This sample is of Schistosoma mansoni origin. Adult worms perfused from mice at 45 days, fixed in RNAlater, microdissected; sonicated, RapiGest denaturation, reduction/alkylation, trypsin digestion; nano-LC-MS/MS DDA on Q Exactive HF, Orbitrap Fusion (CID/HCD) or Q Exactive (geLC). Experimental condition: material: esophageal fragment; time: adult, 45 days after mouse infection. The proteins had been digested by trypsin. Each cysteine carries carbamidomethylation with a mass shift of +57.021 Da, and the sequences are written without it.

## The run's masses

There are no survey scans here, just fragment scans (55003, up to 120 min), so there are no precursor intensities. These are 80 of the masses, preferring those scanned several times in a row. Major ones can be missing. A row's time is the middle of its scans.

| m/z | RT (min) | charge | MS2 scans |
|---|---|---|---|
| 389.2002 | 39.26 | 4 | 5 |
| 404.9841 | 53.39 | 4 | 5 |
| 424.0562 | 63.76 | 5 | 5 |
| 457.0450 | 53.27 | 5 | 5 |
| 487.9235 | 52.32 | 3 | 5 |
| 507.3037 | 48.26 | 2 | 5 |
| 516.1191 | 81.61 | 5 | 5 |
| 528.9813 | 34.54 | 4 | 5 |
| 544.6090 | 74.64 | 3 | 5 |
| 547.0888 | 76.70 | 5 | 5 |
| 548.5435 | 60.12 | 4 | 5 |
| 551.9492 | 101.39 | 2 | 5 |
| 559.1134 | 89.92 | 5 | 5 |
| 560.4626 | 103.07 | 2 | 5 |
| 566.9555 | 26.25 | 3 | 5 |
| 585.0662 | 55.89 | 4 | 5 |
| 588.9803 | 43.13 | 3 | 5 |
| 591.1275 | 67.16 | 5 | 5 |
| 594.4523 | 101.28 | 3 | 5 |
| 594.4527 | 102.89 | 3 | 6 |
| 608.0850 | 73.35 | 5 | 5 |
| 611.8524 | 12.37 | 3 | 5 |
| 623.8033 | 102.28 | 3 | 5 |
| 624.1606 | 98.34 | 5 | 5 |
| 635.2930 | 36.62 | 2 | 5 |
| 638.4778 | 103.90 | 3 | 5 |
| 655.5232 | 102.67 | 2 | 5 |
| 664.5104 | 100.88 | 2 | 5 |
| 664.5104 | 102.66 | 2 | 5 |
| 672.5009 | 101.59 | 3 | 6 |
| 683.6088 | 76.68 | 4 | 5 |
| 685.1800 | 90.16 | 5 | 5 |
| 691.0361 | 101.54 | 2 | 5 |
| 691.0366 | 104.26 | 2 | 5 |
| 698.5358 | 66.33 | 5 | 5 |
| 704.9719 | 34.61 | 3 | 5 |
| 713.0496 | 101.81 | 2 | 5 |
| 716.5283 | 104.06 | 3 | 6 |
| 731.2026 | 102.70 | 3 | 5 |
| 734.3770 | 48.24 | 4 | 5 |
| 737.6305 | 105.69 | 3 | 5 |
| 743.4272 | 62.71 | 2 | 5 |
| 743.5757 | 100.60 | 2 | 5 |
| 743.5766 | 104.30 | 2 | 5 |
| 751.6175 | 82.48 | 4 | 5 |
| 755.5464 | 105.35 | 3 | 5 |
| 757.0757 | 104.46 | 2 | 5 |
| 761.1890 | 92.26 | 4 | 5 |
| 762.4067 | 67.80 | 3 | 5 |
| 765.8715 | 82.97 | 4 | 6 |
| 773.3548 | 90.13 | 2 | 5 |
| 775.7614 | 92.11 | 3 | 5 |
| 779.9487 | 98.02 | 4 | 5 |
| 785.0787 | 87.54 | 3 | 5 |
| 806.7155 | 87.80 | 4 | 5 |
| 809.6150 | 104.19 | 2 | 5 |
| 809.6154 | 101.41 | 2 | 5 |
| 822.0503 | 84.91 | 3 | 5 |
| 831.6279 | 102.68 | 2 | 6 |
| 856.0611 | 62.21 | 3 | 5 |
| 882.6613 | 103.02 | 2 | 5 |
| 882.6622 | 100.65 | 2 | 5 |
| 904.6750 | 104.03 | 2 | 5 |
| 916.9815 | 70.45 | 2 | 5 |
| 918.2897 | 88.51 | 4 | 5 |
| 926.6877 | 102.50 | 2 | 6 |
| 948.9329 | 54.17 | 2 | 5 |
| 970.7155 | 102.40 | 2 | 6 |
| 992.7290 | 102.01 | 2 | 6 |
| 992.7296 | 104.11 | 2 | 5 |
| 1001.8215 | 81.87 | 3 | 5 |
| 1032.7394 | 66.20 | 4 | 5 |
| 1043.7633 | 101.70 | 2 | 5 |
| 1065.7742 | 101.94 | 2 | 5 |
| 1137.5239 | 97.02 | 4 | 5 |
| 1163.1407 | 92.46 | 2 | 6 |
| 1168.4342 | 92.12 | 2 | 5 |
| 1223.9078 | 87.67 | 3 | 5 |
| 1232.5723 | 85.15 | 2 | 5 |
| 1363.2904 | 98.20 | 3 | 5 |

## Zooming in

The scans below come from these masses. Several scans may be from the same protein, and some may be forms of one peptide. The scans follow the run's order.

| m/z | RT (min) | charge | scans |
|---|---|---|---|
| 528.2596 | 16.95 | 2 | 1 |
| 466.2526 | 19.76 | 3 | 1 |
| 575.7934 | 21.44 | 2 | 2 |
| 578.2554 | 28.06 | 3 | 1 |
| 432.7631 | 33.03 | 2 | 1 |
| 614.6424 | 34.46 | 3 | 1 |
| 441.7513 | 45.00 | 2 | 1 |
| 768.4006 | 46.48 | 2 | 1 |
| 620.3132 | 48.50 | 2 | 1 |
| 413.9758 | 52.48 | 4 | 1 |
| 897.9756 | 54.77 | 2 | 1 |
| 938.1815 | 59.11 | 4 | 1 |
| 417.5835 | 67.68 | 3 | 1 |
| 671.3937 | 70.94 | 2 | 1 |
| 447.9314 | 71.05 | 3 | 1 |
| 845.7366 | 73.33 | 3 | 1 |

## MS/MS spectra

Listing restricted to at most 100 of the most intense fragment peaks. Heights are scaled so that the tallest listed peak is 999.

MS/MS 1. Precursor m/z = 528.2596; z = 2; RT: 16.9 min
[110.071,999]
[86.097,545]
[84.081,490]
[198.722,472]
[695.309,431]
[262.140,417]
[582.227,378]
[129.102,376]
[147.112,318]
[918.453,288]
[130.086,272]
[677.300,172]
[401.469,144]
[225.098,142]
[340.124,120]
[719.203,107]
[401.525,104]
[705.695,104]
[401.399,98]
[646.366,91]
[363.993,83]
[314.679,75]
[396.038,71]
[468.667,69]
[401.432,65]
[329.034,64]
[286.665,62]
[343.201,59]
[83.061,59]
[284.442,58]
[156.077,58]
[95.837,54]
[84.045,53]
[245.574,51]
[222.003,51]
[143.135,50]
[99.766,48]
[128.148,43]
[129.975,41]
Best match: HSDQNLVDK (99%)
From: Eukaryotic translation initiation factor 5 (G4LVM9)
Labelled peaks: y1 (147.112) | y2 (262.140) | y8 (918.453) | b2 (225.098) | b3 (340.124) | b5 (582.227) | b6 (695.309) | y1-18 (129.102) | y1-17 (130.086) | y3-18 (343.201) | b6-18 (677.300) | Q-17 immonium (84.045) | K-17 immonium (84.081) | L/I immonium (86.097) | H immonium (110.071)

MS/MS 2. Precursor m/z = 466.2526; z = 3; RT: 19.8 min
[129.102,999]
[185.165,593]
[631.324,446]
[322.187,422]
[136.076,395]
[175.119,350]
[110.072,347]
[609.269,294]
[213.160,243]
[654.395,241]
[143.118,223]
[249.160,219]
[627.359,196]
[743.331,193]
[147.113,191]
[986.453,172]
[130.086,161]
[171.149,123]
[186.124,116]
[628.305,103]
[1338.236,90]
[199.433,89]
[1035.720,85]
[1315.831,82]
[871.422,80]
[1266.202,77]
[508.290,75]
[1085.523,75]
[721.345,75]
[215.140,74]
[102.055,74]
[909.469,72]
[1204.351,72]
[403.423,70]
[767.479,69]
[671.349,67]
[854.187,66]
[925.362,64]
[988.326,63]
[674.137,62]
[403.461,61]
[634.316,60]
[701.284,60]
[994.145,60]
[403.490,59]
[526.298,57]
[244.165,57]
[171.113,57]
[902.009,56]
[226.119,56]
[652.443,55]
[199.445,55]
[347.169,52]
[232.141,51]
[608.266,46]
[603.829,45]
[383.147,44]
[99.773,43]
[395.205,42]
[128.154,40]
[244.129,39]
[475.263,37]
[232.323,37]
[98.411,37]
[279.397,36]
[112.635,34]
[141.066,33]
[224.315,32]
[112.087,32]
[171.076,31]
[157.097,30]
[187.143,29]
Best match: VLVVDKDEQSHK (99%)
From: Putative 4.1 G protein (A0A3Q0KDW0)
Labelled peaks: y1 (147.113) | y5 (628.305) | y6 (743.331) | y7 (871.422) | y8 (986.453) | y9 (1085.523) | b2 (213.160) | y1-18 (129.102) | y1-17 (130.086) | a2 (185.165) | E immonium (102.055) | H immonium (110.072)

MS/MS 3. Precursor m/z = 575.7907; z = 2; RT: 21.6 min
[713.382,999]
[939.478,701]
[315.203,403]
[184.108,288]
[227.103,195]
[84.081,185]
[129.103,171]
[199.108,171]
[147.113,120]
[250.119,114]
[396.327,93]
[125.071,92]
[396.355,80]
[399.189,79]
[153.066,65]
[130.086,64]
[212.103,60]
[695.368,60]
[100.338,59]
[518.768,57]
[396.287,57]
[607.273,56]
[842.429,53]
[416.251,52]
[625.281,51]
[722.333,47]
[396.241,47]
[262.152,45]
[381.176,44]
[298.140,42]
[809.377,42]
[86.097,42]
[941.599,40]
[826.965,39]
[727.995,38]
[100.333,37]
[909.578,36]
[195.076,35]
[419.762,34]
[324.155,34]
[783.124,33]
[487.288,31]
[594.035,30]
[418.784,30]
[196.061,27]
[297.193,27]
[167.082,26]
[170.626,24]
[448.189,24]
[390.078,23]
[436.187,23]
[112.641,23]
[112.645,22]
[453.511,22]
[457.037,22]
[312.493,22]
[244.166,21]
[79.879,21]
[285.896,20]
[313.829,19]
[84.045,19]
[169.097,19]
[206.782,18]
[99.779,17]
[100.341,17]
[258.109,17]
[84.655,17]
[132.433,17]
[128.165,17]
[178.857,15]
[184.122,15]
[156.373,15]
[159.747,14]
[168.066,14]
Best match: NPPEPEATPAK (99%)
From: Eukaryotic translation initiation factor 5 (G4LVM9)
Labelled peaks: y1 (147.113) | y3 (315.203) | y4 (416.251) | y5 (487.288) | y7 (713.382) | y8 (842.429) | y9 (939.478) | y10(2+) (518.768) | b2 (212.103) | y1-18 (129.103) | y1-17 (130.086) | y3-18 (297.193) | y7-18 (695.368) | b2-17 (195.076) | a2 (184.108) | internal PA (169.097) | internal TP (199.108) | internal PE (227.103) | internal PEA (298.140) | internal PPE (324.155) | internal PEAT (399.189) | internal PEPEAT (625.281) | E-18 immonium (84.045) | K-17 immonium (84.081)

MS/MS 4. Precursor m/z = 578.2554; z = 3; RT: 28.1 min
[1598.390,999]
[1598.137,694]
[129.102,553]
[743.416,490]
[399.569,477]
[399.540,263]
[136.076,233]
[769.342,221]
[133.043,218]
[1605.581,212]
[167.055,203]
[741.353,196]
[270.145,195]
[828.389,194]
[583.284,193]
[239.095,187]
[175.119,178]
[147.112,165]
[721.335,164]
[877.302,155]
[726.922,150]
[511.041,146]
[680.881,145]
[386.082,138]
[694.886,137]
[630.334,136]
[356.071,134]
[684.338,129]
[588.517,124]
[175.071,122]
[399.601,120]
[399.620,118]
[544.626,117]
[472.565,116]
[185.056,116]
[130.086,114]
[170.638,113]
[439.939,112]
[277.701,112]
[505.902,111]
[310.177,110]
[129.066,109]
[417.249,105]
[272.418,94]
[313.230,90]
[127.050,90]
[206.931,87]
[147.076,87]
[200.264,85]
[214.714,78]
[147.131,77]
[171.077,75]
Best match: SSGQQICGSSGTSSSFR (90%)
From: Putative 4.1 G protein (A0A3Q0KDW0)
Labelled peaks: y1 (175.119) | y5 (583.284) | y6 (684.338) | y7 (741.353) | y8 (828.389) | b2 (175.071) | a2 (147.076) | C(cam) immonium (133.043)

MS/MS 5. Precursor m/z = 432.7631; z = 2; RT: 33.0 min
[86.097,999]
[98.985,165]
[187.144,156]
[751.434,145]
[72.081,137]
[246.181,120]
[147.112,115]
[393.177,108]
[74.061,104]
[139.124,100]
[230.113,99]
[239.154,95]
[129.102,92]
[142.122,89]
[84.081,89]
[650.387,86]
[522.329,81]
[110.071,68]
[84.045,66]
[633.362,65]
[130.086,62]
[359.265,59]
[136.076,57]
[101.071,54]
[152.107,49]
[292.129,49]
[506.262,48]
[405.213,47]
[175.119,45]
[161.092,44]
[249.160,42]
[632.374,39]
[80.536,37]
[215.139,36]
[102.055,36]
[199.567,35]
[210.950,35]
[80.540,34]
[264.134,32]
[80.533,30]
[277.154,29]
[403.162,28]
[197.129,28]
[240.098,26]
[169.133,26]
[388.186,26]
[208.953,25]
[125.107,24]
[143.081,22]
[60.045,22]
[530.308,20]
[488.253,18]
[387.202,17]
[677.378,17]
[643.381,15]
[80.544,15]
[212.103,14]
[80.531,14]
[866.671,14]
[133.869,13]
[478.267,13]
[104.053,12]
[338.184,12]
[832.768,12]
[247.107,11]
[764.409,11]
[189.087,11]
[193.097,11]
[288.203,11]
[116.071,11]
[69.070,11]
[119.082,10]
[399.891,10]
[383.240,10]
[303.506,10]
Best match: LTQYIVK (99%)
From: Eukaryotic translation initiation factor 5 (G4LVM9)
Labelled peaks: y1 (147.112) | y2 (246.181) | y3 (359.265) | y4 (522.329) | y5 (650.387) | y6 (751.434) | b2 (215.139) | b4 (506.262) | y1-18 (129.102) | y1-17 (130.086) | y5-17 (633.362) | b2-18 (197.129) | b4-18 (488.253) | a2 (187.144) | a4 (478.267) | internal TQ-18 (212.103) | internal TQ (230.113) | internal YI-28 (249.160) | internal QY-28 (264.134) | internal YI (277.154) | internal QY (292.129) | internal TQY (393.177) | internal QYI (405.213) | V immonium (72.081) | T immonium (74.061) | Q-17 immonium (84.045) | K-17 immonium (84.081) | L/I immonium (86.097) | Q immonium (101.071) | Y immonium (136.076)

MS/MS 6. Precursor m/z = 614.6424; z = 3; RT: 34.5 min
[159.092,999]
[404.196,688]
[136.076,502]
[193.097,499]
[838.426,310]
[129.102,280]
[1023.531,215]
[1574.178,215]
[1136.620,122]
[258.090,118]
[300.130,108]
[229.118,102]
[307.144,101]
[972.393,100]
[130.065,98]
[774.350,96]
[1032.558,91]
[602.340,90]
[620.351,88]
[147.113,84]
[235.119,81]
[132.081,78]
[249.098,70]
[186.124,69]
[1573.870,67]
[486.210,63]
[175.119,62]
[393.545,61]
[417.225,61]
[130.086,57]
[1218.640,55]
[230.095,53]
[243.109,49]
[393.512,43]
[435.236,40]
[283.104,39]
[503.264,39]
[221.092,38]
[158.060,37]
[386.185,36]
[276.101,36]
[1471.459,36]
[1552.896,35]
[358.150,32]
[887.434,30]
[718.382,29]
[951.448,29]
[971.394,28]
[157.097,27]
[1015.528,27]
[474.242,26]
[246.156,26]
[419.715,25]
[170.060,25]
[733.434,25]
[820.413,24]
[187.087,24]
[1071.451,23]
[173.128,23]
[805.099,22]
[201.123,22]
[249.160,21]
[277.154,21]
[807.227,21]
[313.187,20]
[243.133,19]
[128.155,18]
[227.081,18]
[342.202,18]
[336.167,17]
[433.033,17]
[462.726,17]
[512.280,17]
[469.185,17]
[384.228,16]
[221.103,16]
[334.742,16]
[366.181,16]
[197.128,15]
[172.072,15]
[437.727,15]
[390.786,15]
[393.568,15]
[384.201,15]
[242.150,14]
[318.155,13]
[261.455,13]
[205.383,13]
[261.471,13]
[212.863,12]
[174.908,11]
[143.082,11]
Best match: GYWGNQIGKPHTVPCK (99%)
From: Small ribosomal subunit protein uS5 (G4VH46)
Labelled peaks: y1 (147.113) | y2 (307.144) | y3 (404.196) | y4 (503.264) | y7 (838.426) | y7(2+) (419.715) | y9 (1023.531) | y10 (1136.620) | y13(2+) (718.382) | b2 (221.092) | y1-18 (129.102) | y1-17 (130.086) | y3-18 (386.185) | y7-18 (820.413) | a2 (193.097) | internal GN (172.072) | internal TV-28 (173.128) | internal GK (186.124) | internal VP (197.128) | internal TV (201.123) | internal PC-28 (230.095) | internal PH (235.119) | internal QI (242.150) | internal NQ (243.109) | internal PC (258.090) | internal GNQ (300.130) | internal PHT-18 (318.155) | internal PHT (336.167) | internal WGN (358.150) | internal PHTV (435.236) | internal WGNQ (486.210) | Y immonium (136.076) | W immonium (159.092)

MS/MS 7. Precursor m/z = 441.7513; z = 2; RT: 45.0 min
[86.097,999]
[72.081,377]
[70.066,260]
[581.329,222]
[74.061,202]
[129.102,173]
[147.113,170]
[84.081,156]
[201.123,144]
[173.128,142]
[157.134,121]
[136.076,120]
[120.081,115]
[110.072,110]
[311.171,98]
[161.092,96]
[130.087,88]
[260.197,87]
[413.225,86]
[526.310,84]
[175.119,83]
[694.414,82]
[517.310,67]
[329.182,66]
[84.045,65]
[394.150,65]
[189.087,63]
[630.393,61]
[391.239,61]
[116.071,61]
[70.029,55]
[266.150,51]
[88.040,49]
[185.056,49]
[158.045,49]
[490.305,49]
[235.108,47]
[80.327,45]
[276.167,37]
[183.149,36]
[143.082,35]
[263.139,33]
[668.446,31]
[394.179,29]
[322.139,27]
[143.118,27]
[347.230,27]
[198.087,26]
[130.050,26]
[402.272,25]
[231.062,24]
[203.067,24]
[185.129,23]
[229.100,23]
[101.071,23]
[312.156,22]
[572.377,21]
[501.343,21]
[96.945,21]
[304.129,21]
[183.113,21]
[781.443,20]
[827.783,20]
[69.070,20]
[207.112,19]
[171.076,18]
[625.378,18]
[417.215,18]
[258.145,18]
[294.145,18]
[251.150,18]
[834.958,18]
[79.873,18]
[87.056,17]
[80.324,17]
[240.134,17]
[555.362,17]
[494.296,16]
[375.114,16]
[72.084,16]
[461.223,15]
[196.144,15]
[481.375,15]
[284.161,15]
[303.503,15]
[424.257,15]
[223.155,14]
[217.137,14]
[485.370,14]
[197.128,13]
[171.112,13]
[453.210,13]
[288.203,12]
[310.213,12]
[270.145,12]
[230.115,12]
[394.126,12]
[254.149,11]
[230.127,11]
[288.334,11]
Best match: TSISFSLK (99%)
From: Putative 4.1 G protein (A0A3Q0KDW0)
Labelled peaks: y1 (147.113) | y2 (260.197) | y3 (347.230) | y4 (494.296) | y5 (581.329) | y6 (694.414) | y7 (781.443) | b2 (189.087) | y1-18 (129.102) | y1-17 (130.087) | b2-18 (171.076) | b3-18 (284.161) | a1 (74.061) | a2 (161.092) | internal SFS-18 (304.129) | internal SFS (322.139) | K-17 immonium (84.081) | L/I immonium (86.097) | F immonium (120.081)

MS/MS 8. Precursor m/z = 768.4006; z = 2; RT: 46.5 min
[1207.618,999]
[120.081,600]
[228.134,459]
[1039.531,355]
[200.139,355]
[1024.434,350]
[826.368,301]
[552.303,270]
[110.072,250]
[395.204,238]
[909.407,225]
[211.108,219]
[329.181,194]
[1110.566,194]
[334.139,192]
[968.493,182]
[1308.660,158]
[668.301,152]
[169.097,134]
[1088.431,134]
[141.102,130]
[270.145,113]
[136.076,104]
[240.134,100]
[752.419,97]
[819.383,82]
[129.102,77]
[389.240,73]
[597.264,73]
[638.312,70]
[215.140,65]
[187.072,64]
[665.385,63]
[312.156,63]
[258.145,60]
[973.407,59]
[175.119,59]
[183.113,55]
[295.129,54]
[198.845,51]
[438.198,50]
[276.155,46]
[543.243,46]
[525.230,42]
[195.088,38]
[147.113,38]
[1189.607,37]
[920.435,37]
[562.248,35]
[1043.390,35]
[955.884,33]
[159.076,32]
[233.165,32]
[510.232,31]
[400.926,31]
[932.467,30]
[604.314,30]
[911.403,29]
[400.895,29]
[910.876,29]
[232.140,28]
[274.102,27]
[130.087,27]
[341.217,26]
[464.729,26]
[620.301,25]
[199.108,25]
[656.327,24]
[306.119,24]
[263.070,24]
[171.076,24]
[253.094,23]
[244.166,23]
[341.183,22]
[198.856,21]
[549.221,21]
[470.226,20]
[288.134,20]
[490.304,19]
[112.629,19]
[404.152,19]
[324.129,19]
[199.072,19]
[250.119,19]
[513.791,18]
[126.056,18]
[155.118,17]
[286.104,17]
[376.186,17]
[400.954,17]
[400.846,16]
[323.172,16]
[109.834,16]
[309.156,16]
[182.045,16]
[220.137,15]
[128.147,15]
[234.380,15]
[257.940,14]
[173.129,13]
Best match: NLTPAASESIYLEK (99%)
From: Putative 4.1 G protein (A0A3Q0KDW0)
Labelled peaks: y1 (147.113) | y2 (276.155) | y3 (389.240) | y4 (552.303) | y5 (665.385) | y6 (752.419) | y8 (968.493) | y9 (1039.531) | y10 (1110.566) | y11 (1207.618) | y11(2+) (604.314) | y12 (1308.660) | b2 (228.134) | b3 (329.181) | y1-18 (129.102) | y1-17 (130.087) | y2-18 (258.145) | y11-18 (1189.607) | b2-17 (211.108) | b3-17 (312.156) | b7-17 (638.312) | a2 (200.139) | internal PA-28 (141.102) | internal AS (159.076) | internal PA (169.097) | internal TP (199.108) | internal LT (215.140) | internal PAA (240.134) | internal TPA (270.145) | internal TPAA (341.183) | internal PAASES (543.243) | Y immonium (136.076)

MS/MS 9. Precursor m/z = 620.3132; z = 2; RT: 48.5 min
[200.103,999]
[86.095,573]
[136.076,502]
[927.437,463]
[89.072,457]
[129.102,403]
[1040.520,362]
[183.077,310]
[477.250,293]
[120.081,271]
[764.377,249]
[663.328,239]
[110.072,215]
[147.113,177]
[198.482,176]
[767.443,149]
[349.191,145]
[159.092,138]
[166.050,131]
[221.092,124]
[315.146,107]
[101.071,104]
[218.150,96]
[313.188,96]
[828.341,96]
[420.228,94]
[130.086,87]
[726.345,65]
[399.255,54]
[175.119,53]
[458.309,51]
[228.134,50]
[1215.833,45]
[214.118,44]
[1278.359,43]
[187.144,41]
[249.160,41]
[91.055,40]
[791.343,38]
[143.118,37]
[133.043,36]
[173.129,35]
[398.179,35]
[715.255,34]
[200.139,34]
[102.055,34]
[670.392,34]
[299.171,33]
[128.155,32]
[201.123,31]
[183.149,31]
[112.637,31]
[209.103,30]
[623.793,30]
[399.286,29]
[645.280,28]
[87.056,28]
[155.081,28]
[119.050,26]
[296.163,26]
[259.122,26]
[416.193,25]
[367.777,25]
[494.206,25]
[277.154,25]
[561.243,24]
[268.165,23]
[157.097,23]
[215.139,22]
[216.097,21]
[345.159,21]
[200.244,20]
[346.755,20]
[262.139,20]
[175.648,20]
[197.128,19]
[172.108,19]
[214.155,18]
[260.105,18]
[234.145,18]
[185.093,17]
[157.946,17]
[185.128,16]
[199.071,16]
Best match: AQIYTWGAMAK (99%)
From: Eukaryotic translation initiation factor 5 (G4LVM9)
Labelled peaks: y1 (147.113) | y2 (218.150) | y3 (349.191) | y4 (420.228) | y5 (477.250) | y6 (663.328) | y7 (764.377) | y8 (927.437) | y9 (1040.520) | b2 (200.103) | b3 (313.188) | y1-18 (129.102) | y1-17 (130.086) | y2-18 (200.139) | y2-17 (201.123) | b2-17 (183.077) | b3-17 (296.163) | a2 (172.108) | internal IY-28 (249.160) | internal GAM (260.105) | internal IY (277.154) | internal WGA (315.146) | internal TWG (345.159) | internal TWGA (416.193) | L/I immonium (86.095) | Q immonium (101.071) | Y immonium (136.076) | W immonium (159.092)

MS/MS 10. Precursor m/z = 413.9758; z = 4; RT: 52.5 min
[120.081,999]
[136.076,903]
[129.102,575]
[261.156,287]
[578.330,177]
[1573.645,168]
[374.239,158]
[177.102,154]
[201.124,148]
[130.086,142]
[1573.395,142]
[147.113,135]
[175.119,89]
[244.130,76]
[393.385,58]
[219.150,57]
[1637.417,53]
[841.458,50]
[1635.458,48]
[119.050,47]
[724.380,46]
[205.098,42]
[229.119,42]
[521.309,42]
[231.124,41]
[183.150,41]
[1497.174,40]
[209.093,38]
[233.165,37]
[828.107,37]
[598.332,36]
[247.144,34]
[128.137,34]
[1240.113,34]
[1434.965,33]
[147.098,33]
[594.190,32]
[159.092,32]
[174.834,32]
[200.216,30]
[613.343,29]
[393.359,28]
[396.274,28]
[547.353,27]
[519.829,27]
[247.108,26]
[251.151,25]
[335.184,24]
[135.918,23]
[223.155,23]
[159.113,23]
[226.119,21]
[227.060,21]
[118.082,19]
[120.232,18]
Best match: SKHIFVEYAGFLNK (99%)
From: Small ribosomal subunit protein uS5 (G4VH46)
Labelled peaks: y1 (147.113) | y2 (261.156) | y3 (374.239) | y4 (521.309) | y5 (578.330) | b3(2+) (177.102) | b5 (613.343) | b7 (841.458) | y1-18 (129.102) | y1-17 (130.086) | y2-17 (244.130) | b3-18 (335.184) | internal VE-28 (201.124) | internal GF (205.098) | internal FV-28 (219.150) | internal HI-28 (223.155) | internal VE (229.119) | internal FV (247.144) | internal HI (251.151) | F immonium (120.081) | Y immonium (136.076)

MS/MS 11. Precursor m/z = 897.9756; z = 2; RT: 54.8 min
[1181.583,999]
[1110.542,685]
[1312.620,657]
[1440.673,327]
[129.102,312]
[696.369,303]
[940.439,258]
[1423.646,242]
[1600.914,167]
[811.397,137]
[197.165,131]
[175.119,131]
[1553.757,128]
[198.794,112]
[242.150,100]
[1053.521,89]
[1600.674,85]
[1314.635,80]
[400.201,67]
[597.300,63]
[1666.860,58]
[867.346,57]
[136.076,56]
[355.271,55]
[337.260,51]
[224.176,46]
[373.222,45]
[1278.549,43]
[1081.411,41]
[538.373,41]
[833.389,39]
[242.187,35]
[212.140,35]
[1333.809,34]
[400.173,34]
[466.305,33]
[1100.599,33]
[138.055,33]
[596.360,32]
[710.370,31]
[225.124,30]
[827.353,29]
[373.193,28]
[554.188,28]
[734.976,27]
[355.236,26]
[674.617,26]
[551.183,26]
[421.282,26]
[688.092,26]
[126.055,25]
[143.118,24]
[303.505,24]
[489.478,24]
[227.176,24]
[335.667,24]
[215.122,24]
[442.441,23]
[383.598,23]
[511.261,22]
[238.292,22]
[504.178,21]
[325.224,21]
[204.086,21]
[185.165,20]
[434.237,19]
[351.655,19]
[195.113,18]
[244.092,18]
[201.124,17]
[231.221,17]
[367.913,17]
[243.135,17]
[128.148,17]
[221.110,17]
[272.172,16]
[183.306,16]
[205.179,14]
Best match: KLLQMAGIEDVYTSAR (99%)
From: Small ribosomal subunit protein uS5 (G4VH46)
Labelled peaks: y1 (175.119) | y4 (434.237) | y5 (597.300) | y6 (696.369) | y7 (811.397) | y8 (940.439) | y9 (1053.521) | y10 (1110.542) | y11 (1181.583) | y12 (1312.620) | y13 (1440.673) | y14 (1553.757) | y15 (1666.860) | b2 (242.187) | b3 (355.271) | y13-17 (1423.646) | b2-18 (224.176) | b3-18 (337.260) | b4-17 (466.305) | b5-18 (596.360) | internal IE-18 (225.124) | internal LL (227.176) | internal LQ (242.150) | internal IE (243.135) | internal LLQ (355.236) | internal LQM (373.193) | Y immonium (136.076)

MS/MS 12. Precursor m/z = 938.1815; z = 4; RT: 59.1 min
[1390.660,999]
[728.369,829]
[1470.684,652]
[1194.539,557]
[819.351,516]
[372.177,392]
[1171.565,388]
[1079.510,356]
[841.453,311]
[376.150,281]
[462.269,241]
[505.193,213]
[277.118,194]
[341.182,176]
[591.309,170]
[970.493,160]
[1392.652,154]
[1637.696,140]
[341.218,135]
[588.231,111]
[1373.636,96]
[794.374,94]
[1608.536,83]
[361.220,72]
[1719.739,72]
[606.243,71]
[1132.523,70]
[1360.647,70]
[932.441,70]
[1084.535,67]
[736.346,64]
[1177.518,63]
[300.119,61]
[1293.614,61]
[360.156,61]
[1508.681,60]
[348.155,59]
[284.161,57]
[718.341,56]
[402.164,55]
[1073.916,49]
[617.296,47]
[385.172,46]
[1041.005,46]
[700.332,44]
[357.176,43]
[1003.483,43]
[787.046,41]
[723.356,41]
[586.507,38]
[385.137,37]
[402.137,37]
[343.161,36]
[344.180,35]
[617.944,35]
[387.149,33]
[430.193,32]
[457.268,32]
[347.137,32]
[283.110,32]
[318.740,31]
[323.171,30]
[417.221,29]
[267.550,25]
Best match: (+42.01)-GEFETNVSNPDKFETLSLNDPSDSNEIHETSVR (90%)
From: GOLD domain-containing protein (A0A5K4EUT3)
Labelled peaks: y3 (361.220) | y4 (462.269) | y5 (591.309) | y6 (728.369) | y7 (841.453) | y8 (970.493) | y9 (1084.535) | y10 (1171.565) | y12 (1373.636) | y13 (1470.684) | b3 (376.150) | b4 (505.193) | b5 (606.243) | b7 (819.351) | b5-18 (588.231) | b15-18 (1719.739) | a3 (348.155) | internal EF (277.118) | internal DPS (300.119) | internal PDK (341.182) | internal LND (343.161) | internal ETL (344.180) | internal NEI (357.176) | internal PSDS (387.149) | internal SLND (430.193) | internal PDKFE (617.296) | internal PDKFET (718.341)

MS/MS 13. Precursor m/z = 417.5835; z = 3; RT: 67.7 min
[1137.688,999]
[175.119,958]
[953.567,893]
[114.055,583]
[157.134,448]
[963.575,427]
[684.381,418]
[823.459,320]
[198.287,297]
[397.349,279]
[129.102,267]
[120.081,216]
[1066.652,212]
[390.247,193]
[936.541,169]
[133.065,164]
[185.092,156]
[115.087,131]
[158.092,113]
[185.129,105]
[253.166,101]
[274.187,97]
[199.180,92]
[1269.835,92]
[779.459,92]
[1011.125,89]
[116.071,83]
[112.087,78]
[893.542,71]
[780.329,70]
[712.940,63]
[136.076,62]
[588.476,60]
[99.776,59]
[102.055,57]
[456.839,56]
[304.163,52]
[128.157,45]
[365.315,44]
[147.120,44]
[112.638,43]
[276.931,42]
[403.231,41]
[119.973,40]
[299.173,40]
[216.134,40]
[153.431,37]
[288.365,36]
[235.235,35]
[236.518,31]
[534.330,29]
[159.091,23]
Best match: (+42.01)-AAIIRFFSKR (99%)
From: Putative 4.1 G protein (A0A3Q0KDW0)
Labelled peaks: y1 (175.119) | y3 (390.247) | y5 (684.381) | y7 (953.567) | y8 (1066.652) | y9 (1137.688) | b1 (114.055) | b2 (185.092) | y1-17 (158.092) | y6-17 (823.459) | y7-17 (936.541) | internal AI-28 (157.134) | internal AI (185.129) | internal SK (216.134) | R-17 immonium (112.087) | F immonium (120.081)

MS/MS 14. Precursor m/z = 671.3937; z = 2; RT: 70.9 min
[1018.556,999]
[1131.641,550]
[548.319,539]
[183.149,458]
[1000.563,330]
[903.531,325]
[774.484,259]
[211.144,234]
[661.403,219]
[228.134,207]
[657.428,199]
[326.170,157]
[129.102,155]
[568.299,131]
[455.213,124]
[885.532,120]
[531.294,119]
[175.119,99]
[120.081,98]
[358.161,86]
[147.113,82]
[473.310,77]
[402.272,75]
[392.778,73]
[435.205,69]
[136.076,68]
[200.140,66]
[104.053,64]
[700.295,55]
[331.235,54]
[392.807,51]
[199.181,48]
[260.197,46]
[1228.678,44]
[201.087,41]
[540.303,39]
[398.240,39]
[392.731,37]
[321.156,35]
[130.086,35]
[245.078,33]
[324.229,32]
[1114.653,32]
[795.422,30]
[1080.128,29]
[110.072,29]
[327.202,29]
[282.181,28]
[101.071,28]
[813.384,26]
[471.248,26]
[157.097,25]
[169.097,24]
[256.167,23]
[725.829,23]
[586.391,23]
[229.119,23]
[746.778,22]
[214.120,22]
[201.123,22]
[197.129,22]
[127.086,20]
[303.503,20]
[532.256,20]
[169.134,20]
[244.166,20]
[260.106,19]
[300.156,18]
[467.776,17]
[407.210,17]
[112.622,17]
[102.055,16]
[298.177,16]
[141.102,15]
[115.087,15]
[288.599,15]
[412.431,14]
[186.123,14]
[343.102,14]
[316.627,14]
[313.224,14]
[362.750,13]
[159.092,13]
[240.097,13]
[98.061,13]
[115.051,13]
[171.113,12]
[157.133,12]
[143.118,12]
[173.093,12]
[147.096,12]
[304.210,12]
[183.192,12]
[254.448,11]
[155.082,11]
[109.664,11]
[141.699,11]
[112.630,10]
Best match: LPIDELIPIYR (99%)
From: GOLD domain-containing protein (A0A5K4EUT3)
Labelled peaks: y1 (175.119) | y4 (548.319) | y5 (661.403) | y6 (774.484) | y7 (903.531) | y8 (1018.556) | y9 (1131.641) | b2 (211.144) | b3 (324.229) | b5 (568.299) | y2-17 (321.156) | y4-17 (531.294) | a2 (183.149) | a5 (540.303) | internal ID-28 (201.123) | internal ID (229.119) | internal DE (245.078) | internal PID (326.170) | internal IDE (358.161) | internal PIDE (455.213) | internal IDEL (471.248) | E immonium (102.055) | Y immonium (136.076)

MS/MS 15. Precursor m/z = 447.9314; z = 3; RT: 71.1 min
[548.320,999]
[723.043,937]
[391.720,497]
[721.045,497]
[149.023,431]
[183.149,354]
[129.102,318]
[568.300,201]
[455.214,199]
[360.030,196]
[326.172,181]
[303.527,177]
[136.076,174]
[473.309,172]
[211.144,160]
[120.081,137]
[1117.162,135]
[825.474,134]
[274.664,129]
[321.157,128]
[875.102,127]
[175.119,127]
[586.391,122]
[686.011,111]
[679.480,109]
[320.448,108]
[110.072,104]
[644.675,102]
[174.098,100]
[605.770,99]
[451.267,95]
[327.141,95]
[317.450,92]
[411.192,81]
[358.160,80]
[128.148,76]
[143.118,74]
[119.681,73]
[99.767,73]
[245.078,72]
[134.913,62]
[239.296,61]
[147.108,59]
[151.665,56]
The same neutral mass as scan 14, at another charge and at about the same time. Shared peaks include that scan's b2, b5, y1 and y4.
Best match: LPIDELIPIYR (99%)
From: GOLD domain-containing protein (A0A5K4EUT3)
Labelled peaks: y1 (175.119) | y3 (451.267) | y4 (548.320) | y4(2+) (274.664) | b2 (211.144) | b5 (568.300) | y2-17 (321.157) | a2 (183.149) | internal PID (326.172) | internal IDE (358.160) | internal PIDE (455.214) | Y immonium (136.076)

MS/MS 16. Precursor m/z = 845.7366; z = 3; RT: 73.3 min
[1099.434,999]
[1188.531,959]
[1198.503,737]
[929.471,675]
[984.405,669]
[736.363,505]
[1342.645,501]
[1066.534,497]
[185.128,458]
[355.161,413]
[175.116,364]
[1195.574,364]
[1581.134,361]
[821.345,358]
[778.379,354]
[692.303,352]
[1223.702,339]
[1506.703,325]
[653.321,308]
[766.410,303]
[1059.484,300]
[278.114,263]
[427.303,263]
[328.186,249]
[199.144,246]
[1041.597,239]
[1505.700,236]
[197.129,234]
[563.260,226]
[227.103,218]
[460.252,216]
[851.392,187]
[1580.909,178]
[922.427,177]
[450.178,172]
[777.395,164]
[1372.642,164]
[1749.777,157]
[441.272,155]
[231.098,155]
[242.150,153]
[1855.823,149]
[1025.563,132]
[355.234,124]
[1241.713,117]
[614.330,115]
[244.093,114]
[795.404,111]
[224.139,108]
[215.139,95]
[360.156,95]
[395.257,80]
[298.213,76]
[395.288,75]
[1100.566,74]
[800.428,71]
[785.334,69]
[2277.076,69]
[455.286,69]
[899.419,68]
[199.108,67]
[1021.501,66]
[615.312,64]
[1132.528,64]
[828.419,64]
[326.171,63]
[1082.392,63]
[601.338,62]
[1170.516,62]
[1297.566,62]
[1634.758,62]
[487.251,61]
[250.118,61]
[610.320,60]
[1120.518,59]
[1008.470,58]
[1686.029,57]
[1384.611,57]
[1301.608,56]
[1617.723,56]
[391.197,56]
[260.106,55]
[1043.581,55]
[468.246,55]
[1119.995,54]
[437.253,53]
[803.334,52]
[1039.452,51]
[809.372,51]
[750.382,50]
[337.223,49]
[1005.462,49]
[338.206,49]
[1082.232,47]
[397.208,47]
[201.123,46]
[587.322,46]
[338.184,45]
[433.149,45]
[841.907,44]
Best match: ALITEMQDQYFEHYLSEVYR (99%)
From: GOLD domain-containing protein (A0A5K4EUT3)
Labelled peaks: y1 (175.116) | y2 (338.184) | y3 (437.253) | y5 (653.321) | y6 (766.410) | y7 (929.471) | y8 (1066.534) | y9 (1195.574) | y10 (1342.645) | y11 (1505.700) | b2 (185.128) | b3 (298.213) | y11+i (1506.703)

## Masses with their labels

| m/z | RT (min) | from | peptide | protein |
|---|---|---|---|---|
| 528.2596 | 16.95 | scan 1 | HSDQNLVDK | Eukaryotic translation initiation factor 5 (G4LVM9) |
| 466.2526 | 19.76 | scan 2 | VLVVDKDEQSHK | Putative 4.1 G protein (A0A3Q0KDW0) |
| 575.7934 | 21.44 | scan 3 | NPPEPEATPAK | Eukaryotic translation initiation factor 5 (G4LVM9) |
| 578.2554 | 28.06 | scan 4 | SSGQQICGSSGTSSSFR | Putative 4.1 G protein (A0A3Q0KDW0) |
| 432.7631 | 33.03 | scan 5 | LTQYIVK | Eukaryotic translation initiation factor 5 (G4LVM9) |
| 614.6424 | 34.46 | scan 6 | GYWGNQIGKPHTVPCK | Small ribosomal subunit protein uS5 (G4VH46) |
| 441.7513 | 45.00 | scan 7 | TSISFSLK | Putative 4.1 G protein (A0A3Q0KDW0) |
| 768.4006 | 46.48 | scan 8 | NLTPAASESIYLEK | Putative 4.1 G protein (A0A3Q0KDW0) |
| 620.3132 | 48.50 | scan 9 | AQIYTWGAMAK | Eukaryotic translation initiation factor 5 (G4LVM9) |
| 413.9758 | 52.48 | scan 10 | SKHIFVEYAGFLNK | Small ribosomal subunit protein uS5 (G4VH46) |
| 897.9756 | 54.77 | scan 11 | KLLQMAGIEDVYTSAR | Small ribosomal subunit protein uS5 (G4VH46) |
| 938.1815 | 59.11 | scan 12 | (+42.01)-GEFETNVSNPDKFETLSLNDPSDSNEIHETSVR | GOLD domain-containing protein (A0A5K4EUT3) |
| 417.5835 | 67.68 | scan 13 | (+42.01)-AAIIRFFSKR | Putative 4.1 G protein (A0A3Q0KDW0) |
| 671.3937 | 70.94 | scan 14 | LPIDELIPIYR | GOLD domain-containing protein (A0A5K4EUT3) |
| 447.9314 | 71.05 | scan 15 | LPIDELIPIYR | GOLD domain-containing protein (A0A5K4EUT3) |
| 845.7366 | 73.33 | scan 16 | ALITEMQDQYFEHYLSEVYR | GOLD domain-containing protein (A0A5K4EUT3) |

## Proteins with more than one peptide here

- Scans 1, 3, 5 and 9: 4 peptides of Eukaryotic translation initiation factor 5 (G4LVM9). These scans cover residues 137-154, 310-320 and 325-333 of its 436 residues.
- Scans 2, 4, 7, 8 and 13: 5 peptides of Putative 4.1 G protein (A0A3Q0KDW0). These scans cover residues 2-11, 109-116, 212-225, 285-296 and 400-416 of its 567 residues.
- Scans 6, 10 and 11: 3 peptides of Small ribosomal subunit protein uS5 (G4VH46). These scans cover residues 149-164, 193-208 and 243-256 of its 261 residues.
- Scans 12, 14, 15 and 16: 3 peptides of GOLD domain-containing protein (A0A5K4EUT3). These scans cover residues 2-34, 82-101 and 269-279 of its 428 residues.